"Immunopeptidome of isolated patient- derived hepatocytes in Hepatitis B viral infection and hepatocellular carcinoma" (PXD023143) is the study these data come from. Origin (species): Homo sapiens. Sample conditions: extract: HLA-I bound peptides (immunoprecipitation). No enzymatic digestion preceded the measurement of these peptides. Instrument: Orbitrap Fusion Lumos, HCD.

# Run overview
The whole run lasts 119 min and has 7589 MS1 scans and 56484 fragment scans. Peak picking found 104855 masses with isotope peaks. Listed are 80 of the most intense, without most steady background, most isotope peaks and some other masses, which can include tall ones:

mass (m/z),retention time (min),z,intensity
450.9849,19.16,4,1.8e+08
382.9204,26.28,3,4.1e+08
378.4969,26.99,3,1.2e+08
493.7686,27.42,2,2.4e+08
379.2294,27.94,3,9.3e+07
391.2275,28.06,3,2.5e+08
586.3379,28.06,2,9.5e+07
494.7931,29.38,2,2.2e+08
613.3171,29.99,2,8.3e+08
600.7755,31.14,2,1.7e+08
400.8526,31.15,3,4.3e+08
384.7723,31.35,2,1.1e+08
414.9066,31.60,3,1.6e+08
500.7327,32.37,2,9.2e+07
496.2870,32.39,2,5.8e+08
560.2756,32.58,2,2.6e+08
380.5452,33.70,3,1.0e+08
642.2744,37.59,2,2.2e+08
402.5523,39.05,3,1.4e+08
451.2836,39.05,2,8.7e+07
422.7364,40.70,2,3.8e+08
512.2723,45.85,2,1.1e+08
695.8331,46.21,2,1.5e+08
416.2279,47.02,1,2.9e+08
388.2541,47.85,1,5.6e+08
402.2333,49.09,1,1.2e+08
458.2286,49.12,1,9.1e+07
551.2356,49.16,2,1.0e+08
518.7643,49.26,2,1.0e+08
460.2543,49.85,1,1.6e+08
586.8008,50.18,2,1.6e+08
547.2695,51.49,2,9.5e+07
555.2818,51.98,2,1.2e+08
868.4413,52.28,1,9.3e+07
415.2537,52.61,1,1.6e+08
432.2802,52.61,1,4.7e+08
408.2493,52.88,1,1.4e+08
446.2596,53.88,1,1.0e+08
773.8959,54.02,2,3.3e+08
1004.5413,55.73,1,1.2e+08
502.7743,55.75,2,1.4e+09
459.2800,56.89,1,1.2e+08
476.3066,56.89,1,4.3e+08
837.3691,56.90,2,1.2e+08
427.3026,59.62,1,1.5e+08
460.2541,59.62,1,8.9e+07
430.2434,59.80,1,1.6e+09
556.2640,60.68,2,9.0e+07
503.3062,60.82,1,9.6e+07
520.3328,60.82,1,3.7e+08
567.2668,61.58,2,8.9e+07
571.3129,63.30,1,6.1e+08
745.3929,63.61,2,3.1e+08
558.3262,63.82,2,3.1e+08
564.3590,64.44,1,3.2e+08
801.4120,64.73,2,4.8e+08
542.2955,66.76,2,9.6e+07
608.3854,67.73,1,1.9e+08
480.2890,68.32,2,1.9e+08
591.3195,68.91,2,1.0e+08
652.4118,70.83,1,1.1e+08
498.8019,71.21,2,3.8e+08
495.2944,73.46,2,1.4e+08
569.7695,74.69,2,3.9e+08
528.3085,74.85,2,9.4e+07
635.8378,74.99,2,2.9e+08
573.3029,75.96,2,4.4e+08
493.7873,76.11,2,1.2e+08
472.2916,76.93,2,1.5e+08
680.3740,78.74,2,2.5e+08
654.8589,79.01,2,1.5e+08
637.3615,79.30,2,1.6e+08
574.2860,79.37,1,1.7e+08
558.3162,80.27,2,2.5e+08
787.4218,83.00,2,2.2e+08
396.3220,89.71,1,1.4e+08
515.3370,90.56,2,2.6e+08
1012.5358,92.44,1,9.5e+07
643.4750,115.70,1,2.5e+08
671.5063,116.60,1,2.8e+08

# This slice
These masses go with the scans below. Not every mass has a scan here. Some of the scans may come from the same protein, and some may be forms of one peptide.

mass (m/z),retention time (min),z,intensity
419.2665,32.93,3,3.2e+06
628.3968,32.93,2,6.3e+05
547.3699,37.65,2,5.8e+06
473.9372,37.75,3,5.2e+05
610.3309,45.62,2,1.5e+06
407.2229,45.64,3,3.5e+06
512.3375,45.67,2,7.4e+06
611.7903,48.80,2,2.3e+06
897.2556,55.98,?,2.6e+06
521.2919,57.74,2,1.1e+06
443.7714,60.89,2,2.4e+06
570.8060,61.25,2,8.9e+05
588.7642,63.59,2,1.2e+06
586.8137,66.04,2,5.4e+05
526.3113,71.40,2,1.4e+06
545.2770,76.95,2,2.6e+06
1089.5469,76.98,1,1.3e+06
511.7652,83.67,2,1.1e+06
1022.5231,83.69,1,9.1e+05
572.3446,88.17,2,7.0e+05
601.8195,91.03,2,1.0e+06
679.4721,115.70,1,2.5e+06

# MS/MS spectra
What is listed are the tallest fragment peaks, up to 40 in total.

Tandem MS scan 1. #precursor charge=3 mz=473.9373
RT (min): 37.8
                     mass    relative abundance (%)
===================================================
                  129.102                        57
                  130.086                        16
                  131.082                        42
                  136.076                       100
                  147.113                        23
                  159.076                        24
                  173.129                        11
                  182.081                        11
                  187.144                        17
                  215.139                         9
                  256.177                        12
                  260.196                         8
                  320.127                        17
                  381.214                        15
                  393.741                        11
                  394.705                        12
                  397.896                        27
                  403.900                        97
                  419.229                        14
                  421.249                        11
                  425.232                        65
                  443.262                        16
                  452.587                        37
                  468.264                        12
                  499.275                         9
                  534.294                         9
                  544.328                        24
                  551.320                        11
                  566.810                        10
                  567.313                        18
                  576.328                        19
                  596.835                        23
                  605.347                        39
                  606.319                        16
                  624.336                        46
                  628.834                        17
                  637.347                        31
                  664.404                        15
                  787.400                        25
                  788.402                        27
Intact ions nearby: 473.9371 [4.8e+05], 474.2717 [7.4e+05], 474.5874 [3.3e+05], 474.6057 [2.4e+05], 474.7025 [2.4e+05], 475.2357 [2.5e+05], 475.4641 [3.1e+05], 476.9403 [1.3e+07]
What each peak is:
147.113,y1 +K
260.196,y2 +L
551.320,y4 +QY
664.404,y5 +L
256.177,b2 +RV
499.275,b8^2+
637.347,b10^2+ +YL
129.102,y1-18
130.086,y1-17
534.294,y4-17
628.834,b10-17^2+
468.264,precursor-17^3+
136.076,immonium Y
Interpretation: RVKENELQYLK
Confidence: very high, 99%
Protein: TRIO and F-actin-binding protein (TRIOBP, Q9H2D6)
Probably co-isolated: SAYGSVKAY [z=2] - b2 159.076, y1 182.081, y3 381.214, y5 567.313, y6 624.336, y7 787.400

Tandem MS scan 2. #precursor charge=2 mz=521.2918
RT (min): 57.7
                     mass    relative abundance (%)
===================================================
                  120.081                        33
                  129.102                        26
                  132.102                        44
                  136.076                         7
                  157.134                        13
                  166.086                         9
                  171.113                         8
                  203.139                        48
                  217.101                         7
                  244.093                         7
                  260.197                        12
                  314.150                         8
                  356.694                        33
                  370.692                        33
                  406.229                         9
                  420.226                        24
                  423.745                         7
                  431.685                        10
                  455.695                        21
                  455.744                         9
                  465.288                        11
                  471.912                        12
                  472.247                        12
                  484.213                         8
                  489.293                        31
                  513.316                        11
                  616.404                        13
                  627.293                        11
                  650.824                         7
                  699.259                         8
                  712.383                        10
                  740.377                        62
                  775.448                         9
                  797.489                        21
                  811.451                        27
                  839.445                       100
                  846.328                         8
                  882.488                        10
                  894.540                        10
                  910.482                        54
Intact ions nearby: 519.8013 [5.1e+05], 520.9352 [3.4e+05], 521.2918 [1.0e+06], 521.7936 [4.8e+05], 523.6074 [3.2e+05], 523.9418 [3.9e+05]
What each peak is:
132.102,y1 +L
203.139,y2 +A
797.489,y7
894.540,y8 +P
627.293,b5
314.150,b5^2+
740.377,b6 +I
370.692,b6^2+
839.445,b7 +V
420.226,b7^2+
910.482,b8 +A
455.744,b8^2+
775.448,b7-64
217.101,a2
712.383,a6
811.451,a7
882.488,a8
489.293,precursor-64^2+
171.113,internal VA
Interpretation: M[Oxidation]PPREIVAL
Confidence: very high, 99%
Protein: Unconventional myosin-VIIa (MYO7A, Q13402)

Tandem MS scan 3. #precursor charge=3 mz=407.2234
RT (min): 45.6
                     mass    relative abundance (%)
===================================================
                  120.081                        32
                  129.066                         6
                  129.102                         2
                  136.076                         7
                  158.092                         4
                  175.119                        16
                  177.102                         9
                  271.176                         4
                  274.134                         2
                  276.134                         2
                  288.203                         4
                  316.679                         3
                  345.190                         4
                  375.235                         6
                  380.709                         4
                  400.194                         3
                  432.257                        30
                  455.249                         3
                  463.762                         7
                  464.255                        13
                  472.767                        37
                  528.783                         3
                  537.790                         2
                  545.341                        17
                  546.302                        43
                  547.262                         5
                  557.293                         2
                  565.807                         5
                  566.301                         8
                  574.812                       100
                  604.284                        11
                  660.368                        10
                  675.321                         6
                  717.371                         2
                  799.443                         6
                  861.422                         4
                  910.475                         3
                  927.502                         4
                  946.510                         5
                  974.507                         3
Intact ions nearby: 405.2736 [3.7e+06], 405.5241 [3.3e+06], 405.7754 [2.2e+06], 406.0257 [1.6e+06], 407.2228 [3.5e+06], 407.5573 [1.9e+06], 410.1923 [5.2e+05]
What each peak is:
175.119,y1 +R
288.203,y2 +L
375.235,y3 +S
432.257,y4 +G
545.341,y5 +L
660.368,y6 +D
472.767,y8^2+ +QR
546.302,y9^2+ +F
574.812,y10^2+ +G
129.066,b2 +AG
276.134,b3 +F
675.321,b6 +QRD
158.092,y1-17
271.176,y2-17
799.443,y7-17
927.502,y8-17
463.762,y8-18^2+
464.255,y8-17^2+
537.790,y9-17^2+
565.807,y10-18^2+
566.301,y10-17^2+
400.194,internal QRD
547.262,internal FQRD
120.081,immonium F
Interpretation: AGFQRDLGSLR
Confidence: very high, 99%
Protein: Sterol regulatory element-binding protein 2 (SREBF2, Q12772)

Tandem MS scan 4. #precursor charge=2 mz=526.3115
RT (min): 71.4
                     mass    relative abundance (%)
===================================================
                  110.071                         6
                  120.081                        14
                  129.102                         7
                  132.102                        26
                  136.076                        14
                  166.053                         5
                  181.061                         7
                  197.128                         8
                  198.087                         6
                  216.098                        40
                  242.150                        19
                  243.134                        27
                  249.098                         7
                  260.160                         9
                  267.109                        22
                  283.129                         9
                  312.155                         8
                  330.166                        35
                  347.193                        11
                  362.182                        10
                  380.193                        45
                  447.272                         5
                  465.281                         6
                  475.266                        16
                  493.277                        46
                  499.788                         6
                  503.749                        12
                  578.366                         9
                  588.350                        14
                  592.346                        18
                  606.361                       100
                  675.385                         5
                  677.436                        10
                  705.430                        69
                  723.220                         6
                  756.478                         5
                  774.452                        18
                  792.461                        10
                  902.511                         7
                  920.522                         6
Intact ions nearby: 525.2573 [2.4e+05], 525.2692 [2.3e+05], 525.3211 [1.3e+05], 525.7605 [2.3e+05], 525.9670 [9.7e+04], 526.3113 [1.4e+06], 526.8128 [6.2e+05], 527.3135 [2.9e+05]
What each peak is:
132.102,y1 +L
260.160,y2 +Q
347.193,y3 +S
267.109,b2 +EH
380.193,b3 +L
493.277,b4 +I
606.361,b5 +L
705.430,b6 +V
792.461,b7 +S
920.522,b8 +Q
242.150,y2-18
243.134,y2-17
330.166,y3-17
249.098,b2-18
362.182,b3-18
475.266,b4-18
588.350,b5-18
774.452,b7-18
902.511,b8-18
465.281,a4
578.366,a5
677.436,a6
198.087,internal SQ-18
216.098,internal SQ
110.071,immonium H
Interpretation: EHLILVSQL
Confidence: very high, 99%
Protein: Gamma-tubulin complex component 2 (TUBGCP2, Q9BSJ2)

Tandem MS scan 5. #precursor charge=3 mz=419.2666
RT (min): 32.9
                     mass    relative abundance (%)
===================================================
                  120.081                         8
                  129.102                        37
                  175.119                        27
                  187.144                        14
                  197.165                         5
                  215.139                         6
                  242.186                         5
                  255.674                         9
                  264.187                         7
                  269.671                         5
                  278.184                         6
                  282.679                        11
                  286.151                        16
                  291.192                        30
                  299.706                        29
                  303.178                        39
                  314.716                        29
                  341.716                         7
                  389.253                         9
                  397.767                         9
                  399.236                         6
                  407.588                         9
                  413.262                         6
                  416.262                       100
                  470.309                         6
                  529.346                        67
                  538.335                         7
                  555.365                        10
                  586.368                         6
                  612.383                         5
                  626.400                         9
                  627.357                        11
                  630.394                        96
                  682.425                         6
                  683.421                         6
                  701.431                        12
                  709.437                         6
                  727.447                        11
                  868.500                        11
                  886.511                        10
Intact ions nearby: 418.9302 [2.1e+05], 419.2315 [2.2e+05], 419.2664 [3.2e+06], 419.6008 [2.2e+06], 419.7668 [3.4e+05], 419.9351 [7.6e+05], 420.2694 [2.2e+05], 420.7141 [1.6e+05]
What each peak is:
175.119,y1 +R
303.178,y2 +Q
416.262,y3 +I
529.346,y4 +L
630.394,y5 +T
701.431,y6 +A
886.511,y8 +NA
242.186,b2 +KL
555.365,b5 +KNA
278.184,b5^2+
626.400,b6 +A
727.447,b7 +T
286.151,y2-17
399.236,y3-17
612.383,y5-18
683.421,y6-18
868.500,y8-18
538.335,b5-17
269.671,b5-17^2+
709.437,b7-18
413.262,precursor-18^3+
187.144,internal TL-28
215.139,internal TL
Interpretation: KLKNAATLIQR
Confidence: very high, 99%
Protein: Unconventional myosin-VIIa (MYO7A, Q13402)

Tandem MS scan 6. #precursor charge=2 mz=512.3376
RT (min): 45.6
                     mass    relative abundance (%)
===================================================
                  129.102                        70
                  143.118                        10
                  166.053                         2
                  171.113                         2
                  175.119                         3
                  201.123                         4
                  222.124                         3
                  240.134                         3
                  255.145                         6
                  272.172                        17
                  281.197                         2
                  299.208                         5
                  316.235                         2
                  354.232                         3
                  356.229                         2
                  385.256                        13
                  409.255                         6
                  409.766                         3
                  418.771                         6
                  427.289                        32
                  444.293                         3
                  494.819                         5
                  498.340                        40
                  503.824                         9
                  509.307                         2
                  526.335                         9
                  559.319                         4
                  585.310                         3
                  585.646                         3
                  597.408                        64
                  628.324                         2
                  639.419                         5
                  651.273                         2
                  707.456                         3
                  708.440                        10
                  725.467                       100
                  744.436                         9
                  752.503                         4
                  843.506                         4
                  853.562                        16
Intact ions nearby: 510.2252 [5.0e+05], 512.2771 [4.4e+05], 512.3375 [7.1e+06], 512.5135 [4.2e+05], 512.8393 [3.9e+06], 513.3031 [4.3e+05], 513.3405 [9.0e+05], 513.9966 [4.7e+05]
What each peak is:
175.119,y1 +R
272.172,y2 +P
385.256,y3 +I
498.340,y4 +I
597.408,y5 +V
725.467,y6 +Q
853.562,y7 +K
427.289,y7^2+
171.113,b2 +GL
299.208,b3 +K
526.335,b5 +QV
639.419,b6 +I
752.503,b7 +I
255.145,y2-17
708.440,y6-17
418.771,y7-17^2+
281.197,b3-18
409.255,b4-18
509.307,b5-17
143.118,a2
503.824,precursor-17^2+
356.229,internal KQV
Interpretation: GLKQVIIPR
Confidence: very high, 99%
Protein: Lon protease homolog 2, peroxisomal (LONP2, Q86WA8)

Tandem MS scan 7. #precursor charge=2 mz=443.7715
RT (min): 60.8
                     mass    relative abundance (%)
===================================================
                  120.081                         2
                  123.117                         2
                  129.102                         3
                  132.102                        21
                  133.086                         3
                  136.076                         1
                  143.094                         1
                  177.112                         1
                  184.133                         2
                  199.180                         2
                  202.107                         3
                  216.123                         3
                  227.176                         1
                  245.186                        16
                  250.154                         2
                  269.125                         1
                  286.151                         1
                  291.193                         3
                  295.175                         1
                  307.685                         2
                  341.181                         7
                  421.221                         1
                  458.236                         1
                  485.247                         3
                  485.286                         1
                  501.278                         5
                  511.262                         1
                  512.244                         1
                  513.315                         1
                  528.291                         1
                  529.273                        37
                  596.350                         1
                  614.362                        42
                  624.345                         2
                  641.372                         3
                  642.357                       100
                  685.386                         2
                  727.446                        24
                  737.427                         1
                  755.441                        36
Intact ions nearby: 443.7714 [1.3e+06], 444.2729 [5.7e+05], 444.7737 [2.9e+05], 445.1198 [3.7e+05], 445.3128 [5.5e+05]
What each peak is:
132.102,y1 +L
245.186,y2 +L
286.151,b2 +ER
458.236,b4 +AT
529.273,b5 +A
642.357,b6 +I
755.441,b7 +L
227.176,y2-18
269.125,b2-17
511.262,b5-18
512.244,b5-17
624.345,b6-18
737.427,b7-18
501.278,a5
614.362,a6
727.446,a7
Interpretation: ERATAILL
Confidence: high, 95%
Protein: Sterol regulatory element-binding protein 2 (SREBF2, Q12772)

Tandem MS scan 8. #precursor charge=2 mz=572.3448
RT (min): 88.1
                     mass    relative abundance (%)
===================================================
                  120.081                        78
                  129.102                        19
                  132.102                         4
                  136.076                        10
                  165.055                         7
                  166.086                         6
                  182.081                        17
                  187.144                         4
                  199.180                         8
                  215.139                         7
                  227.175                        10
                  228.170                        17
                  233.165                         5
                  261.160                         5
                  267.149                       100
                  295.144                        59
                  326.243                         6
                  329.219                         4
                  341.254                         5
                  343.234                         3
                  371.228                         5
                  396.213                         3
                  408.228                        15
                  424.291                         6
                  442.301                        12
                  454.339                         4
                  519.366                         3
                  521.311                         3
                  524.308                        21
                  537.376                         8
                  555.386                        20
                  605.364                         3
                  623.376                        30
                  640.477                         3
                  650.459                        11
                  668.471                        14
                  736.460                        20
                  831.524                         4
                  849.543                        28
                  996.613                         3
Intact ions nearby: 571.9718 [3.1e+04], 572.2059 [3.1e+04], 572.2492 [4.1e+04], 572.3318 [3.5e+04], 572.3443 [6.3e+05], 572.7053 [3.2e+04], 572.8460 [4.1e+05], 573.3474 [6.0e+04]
What each peak is:
182.081,y1 +Y
396.213,y3 +TL
524.308,y4 +K
623.376,y5 +V
736.460,y6 +I
849.543,y7 +L
996.613,y8 +F
295.144,b2 +FF
408.228,b3 +L
521.311,b4 +I
605.364,y5-18
267.149,a2
187.144,internal TL-28
199.180,internal LI-28
215.139,internal TL
227.175,internal LI
228.170,internal VK
233.165,internal FL-28
261.160,internal FL
326.243,internal LIV
329.219,internal VKT
341.254,internal IVK
343.234,internal KTL
442.301,internal IVKT
454.339,internal LIVK
120.081,immonium F
136.076,immonium Y
Interpretation: FFLIVKTLY
Confidence: very high, 99%
Protein: DNA mismatch repair protein Msh3 (MSH3, P20585)

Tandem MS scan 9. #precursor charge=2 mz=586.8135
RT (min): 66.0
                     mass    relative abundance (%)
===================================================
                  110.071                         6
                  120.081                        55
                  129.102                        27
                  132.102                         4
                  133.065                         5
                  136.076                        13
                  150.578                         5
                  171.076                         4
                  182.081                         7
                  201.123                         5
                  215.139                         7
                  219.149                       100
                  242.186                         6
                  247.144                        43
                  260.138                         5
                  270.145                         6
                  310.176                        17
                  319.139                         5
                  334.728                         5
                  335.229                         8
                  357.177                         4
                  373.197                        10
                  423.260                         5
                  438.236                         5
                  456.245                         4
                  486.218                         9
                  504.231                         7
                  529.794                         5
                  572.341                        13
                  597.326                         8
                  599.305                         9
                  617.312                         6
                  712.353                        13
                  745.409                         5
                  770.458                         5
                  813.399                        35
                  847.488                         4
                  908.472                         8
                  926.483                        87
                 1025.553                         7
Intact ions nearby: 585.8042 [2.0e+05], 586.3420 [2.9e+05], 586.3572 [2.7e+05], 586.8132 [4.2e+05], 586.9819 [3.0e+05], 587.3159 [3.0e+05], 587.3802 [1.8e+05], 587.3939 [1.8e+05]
What each peak is:
182.081,y1 +Y
310.176,y2 +K
423.260,y3 +L
597.326,y5 +SS
712.353,y6 +D
813.399,y7 +T
926.483,y8 +L
1025.553,y9 +V
247.144,b2 +FV
908.472,y8-18
219.149,a2
201.123,internal SL
215.139,internal LT
242.186,internal LK
120.081,immonium F
136.076,immonium Y
Interpretation: FVLTDSSLKY
Confidence: very high, 99%
Protein: TRIO and F-actin-binding protein (TRIOBP, Q9H2D6)

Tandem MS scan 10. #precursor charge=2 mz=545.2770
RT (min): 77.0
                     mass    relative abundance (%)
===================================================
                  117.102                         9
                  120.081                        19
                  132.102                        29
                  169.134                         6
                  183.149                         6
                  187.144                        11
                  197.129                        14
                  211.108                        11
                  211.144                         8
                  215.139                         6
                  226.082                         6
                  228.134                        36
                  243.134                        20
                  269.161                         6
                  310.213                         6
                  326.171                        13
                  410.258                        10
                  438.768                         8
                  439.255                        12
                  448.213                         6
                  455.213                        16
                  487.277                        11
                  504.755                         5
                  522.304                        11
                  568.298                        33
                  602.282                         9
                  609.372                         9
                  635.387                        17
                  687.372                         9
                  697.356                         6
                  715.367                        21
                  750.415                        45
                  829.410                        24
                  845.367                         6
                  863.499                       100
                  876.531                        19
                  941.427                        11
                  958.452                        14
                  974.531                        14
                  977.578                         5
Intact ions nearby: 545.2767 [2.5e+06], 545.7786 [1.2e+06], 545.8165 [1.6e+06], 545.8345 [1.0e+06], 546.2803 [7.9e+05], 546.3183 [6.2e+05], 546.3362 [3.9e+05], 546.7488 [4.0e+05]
What each peak is:
132.102,y1 +L
211.144,b2 +LP
310.213,b3 +V
439.255,b4 +E
568.298,b5 +E
715.367,b6 +F
829.410,b7 +N
958.452,b8 +E
243.134,y2-18
697.356,b6-18
941.427,b8-17
183.149,a2
687.372,a6
326.171,internal PVE
455.213,internal PVEE
602.282,internal PVEEF
120.081,immonium F
Interpretation: LPVEEFNEL
Confidence: very high, 98%
Protein: Endoplasmic reticulum membrane sensor NFE2L1 (NFE2L1, Q14494)

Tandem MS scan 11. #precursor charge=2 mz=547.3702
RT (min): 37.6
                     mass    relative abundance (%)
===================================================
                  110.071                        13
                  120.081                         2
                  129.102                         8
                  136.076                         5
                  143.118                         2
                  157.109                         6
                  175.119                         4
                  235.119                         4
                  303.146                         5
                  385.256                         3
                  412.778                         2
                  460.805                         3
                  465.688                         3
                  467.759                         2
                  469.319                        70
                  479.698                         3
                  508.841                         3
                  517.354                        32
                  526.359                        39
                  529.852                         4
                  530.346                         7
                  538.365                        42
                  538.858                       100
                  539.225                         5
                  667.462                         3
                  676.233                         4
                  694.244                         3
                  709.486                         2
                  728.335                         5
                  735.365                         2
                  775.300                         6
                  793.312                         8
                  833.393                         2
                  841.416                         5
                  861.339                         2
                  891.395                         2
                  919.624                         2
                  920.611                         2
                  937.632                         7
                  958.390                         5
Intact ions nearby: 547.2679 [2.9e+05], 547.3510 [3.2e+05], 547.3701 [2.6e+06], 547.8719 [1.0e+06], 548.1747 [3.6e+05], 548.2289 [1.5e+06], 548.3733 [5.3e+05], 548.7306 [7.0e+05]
What each peak is:
175.119,y1 +R
385.256,y3 +PI
937.632,y8
469.319,y8^2+
709.486,b6
919.624,b8 +PI
157.109,y1-18
920.611,y8-17
460.805,y8-17^2+
538.365,precursor-18^2+
538.858,precursor-17^2+
Interpretation: RVIAIRPIR
Confidence: high, 90%
Protein: Lon protease homolog 2, peroxisomal (LONP2, Q86WA8)
Probably co-isolated: HPNDDDVHF [z=2] - b2 235.119, y2 303.146, b6 694.244, b7 793.312, y7 861.339, y8 958.390

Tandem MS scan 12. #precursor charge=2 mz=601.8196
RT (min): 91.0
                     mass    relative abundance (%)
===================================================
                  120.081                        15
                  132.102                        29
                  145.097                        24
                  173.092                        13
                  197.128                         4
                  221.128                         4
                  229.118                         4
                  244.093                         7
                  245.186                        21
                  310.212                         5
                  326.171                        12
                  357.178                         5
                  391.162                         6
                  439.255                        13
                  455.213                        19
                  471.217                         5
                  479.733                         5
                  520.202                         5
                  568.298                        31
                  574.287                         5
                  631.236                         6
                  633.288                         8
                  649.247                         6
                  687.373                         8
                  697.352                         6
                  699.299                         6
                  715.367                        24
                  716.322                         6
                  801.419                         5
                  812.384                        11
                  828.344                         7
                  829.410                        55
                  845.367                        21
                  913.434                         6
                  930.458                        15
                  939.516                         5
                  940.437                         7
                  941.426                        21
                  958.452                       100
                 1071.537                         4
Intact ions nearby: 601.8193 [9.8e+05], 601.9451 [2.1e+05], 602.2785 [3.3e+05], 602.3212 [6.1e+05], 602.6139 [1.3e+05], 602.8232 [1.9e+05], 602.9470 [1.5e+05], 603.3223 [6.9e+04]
Against scan 10, the neutral mass is about 113.09 Da heavier. The peaks in common include scan 10's b3, b4, b5, b6, b7, b8 and y1.
What each peak is:
132.102,y1 +L
245.186,y2 +L
310.212,b3 +LPV
439.255,b4 +E
568.298,b5 +E
715.367,b6 +F
829.410,b7 +N
958.452,b8 +E
1071.537,b9 +L
697.352,b6-18
812.384,b7-17
940.437,b8-18
941.426,b8-17
687.373,a6
801.419,a7
930.458,a8
197.128,internal PV
229.118,internal VE
244.093,internal NE
326.171,internal PVE
357.178,internal NEL
391.162,internal EFN
455.213,internal PVEE
520.202,internal EEFN
716.322,internal PVEEFN
120.081,immonium F
Interpretation: LPVEEFNELL
Confidence: high, 95%
Protein: Endoplasmic reticulum membrane sensor NFE2L1 (NFE2L1, Q14494)

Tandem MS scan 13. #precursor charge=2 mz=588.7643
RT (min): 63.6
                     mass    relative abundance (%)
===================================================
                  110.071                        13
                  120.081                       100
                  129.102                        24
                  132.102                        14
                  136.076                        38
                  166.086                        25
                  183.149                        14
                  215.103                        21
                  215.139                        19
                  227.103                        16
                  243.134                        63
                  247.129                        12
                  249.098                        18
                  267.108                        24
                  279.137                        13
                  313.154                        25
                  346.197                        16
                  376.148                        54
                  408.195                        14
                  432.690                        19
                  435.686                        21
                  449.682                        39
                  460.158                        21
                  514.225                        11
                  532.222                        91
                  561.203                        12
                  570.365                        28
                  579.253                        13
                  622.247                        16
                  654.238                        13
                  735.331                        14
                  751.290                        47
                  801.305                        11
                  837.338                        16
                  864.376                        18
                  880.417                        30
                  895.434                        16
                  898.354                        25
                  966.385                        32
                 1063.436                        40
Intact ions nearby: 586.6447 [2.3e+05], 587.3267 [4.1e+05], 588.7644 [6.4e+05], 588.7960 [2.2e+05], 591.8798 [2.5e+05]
What each peak is:
166.086,y1 +F
313.154,y2 +F
579.253,y4 +HE
837.338,y6 +EE
966.385,y7 +E
1063.436,y8 +P
532.222,y8^2+
735.331,b6
864.376,b7 +E
432.690,b7^2+
183.149,a2
622.247,internal PEEEH
751.290,internal PEEEHE
110.071,immonium H
120.081,immonium F
Interpretation: LPEEEHEFF
Confidence: very high, 99%
Protein: CCR4-NOT transcription complex subunit 8 (CNOT8, Q9UFF9)

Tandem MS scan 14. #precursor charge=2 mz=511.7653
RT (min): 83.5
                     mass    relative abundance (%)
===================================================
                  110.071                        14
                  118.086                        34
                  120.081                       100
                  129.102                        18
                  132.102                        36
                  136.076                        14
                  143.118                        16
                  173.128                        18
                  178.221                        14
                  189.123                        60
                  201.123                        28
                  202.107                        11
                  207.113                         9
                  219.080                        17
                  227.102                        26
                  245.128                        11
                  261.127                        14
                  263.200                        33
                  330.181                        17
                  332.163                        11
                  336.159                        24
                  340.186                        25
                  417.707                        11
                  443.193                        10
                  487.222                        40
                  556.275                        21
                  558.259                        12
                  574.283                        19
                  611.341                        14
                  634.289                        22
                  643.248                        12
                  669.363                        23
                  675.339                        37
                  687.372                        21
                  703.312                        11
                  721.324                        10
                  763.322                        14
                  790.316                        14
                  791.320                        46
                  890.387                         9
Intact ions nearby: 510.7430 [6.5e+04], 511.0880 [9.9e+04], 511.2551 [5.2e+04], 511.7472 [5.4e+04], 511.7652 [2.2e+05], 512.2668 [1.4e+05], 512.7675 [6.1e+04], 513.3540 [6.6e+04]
What each peak is:
118.086,y1 +V
189.123,y2 +A
336.159,y3 +M[Oxidation]
675.339,y6 +PEI
201.123,b2 +LS
574.283,b5 +FPE
687.372,b6 +I
611.341,y6-64
330.181,b3-18
556.275,b5-18
669.363,b6-18
173.128,a2
219.080,internal M[Oxidation]A
227.102,internal PE
245.128,internal FP
261.127,internal IM[Oxidation]
332.163,internal SFP
340.186,internal PEI
487.222,internal PEIM[Oxidation]
558.259,internal PEIM[Oxidation]A
120.081,immonium F
Interpretation: LSFPEIM[Oxidation]AV
Confidence: very high, 99%
Protein: Unconventional myosin-VIIa (MYO7A, Q13402)

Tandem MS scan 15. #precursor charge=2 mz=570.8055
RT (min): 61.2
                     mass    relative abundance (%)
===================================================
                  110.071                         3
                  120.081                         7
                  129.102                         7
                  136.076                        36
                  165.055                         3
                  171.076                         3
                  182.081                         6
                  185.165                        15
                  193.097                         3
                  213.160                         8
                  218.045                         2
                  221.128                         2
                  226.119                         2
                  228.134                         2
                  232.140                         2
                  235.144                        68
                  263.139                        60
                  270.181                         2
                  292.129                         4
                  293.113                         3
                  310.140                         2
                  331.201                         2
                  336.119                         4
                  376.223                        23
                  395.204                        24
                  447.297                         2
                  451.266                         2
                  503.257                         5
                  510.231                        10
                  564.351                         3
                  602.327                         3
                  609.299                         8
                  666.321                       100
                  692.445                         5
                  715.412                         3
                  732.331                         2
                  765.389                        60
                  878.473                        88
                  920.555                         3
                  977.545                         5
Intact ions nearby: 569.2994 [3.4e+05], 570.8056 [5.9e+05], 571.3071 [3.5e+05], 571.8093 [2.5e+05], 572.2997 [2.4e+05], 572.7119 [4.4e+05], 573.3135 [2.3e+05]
What each peak is:
182.081,y1 +Y
395.204,y3 +GR
510.231,y4 +D
609.299,y5 +V
666.321,y6 +G
765.389,y7 +V
878.473,y8 +L
977.545,y9 +V
263.139,b2 +YV
376.223,b3 +L
235.144,a2
185.165,internal VL-28
213.160,internal VL
270.181,internal LVG
136.076,immonium Y
Interpretation: YVLVGVDGRY
Confidence: very high, 99%
Protein: Gamma-tubulin complex component 2 (TUBGCP2, Q9BSJ2)

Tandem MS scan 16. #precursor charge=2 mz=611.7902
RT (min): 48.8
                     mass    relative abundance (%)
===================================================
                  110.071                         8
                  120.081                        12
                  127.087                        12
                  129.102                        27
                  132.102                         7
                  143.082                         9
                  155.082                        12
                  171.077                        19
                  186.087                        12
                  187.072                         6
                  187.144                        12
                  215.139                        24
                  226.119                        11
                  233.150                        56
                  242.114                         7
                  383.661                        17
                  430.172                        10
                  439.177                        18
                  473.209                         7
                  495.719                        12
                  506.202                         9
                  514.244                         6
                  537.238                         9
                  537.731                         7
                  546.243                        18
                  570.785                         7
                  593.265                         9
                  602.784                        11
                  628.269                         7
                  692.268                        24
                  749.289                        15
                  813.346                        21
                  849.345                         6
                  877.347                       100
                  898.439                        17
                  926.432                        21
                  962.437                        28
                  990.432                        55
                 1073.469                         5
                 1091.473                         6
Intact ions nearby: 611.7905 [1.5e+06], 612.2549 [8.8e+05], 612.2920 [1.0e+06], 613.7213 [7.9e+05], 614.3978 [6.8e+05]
What each peak is:
132.102,y1 +L
233.150,y2 +T
506.202,b4
692.268,b6 +GE
749.289,b7 +G
877.347,b8 +Q
439.177,b8^2+
990.432,b9 +L
495.719,b9^2+
1091.473,b10 +T
546.243,b10^2+
215.139,y2-18
628.269,b6-64
813.346,b8-64
430.172,b8-18^2+
926.432,b9-64
1073.469,b10-18
537.238,b10-18^2+
537.731,b10-17^2+
962.437,a9
602.784,precursor-18^2+
186.087,internal GQ
187.072,internal GE
Interpretation: SRM[Oxidation]DGEGQLTL
Confidence: very high, 99%
Protein: Lon protease homolog 2, peroxisomal (LONP2, Q86WA8)

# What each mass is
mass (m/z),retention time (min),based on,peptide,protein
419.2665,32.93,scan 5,KLKNAATLIQR,MYO7A
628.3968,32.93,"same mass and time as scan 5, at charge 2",KLKNAATLIQR,MYO7A
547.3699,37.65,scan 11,RVIAIRPIR,LONP2
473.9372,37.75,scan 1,RVKENELQYLK,TRIOBP
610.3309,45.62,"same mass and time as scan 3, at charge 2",AGFQRDLGSLR,SREBF2
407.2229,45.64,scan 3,AGFQRDLGSLR,SREBF2
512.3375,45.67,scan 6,GLKQVIIPR,LONP2
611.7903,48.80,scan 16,SRM[Oxidation]DGEGQLTL,LONP2
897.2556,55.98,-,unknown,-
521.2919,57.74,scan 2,M[Oxidation]PPREIVAL,MYO7A
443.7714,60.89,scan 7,ERATAILL,SREBF2
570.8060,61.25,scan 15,YVLVGVDGRY,TUBGCP2
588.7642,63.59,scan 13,LPEEEHEFF,CNOT8
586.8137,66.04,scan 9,FVLTDSSLKY,TRIOBP
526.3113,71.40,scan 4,EHLILVSQL,TUBGCP2
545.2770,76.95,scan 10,LPVEEFNEL,NFE2L1
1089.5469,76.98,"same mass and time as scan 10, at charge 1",LPVEEFNEL,NFE2L1
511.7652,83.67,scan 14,LSFPEIM[Oxidation]AV,MYO7A
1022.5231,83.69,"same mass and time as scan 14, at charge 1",LSFPEIM[Oxidation]AV,MYO7A
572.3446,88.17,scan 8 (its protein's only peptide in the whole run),FFLIVKTLY,MSH3 (rests on one peptide)
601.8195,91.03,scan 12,LPVEEFNELL,NFE2L1
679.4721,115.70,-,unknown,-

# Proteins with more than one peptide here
- Scans 1 and 9: 2 peptides of TRIO and F-actin-binding protein (TRIOBP, Q9H2D6). These scans cover residues 1812-1821 and 2287-2297 of its 2365 residues.
- Scans 2, 5 and 14: 3 peptides of Unconventional myosin-VIIa (MYO7A, Q13402). These scans cover residues 766-776, 1511-1519 and 1675-1683 of its 2215 residues.
- Scans 3 and 7: 2 peptides of Sterol regulatory element-binding protein 2 (SREBF2, Q12772). These scans cover residues 1009-1019 and 1079-1086 of its 1141 residues.
- Scans 4 and 15: 2 peptides of Gamma-tubulin complex component 2 (TUBGCP2, Q9BSJ2). These scans cover residues 223-232 and 302-310 of its 902 residues.
- Scans 6, 11 and 16: 3 peptides of Lon protease homolog 2, peroxisomal (LONP2, Q86WA8). These scans cover residues 241-249, 675-685 and 794-802 of its 852 residues.
- Scans 10 and 12: 2 peptides of Endoplasmic reticulum membrane sensor NFE2L1 (NFE2L1, Q14494). These scans cover residues 633-642 of its 772 residues.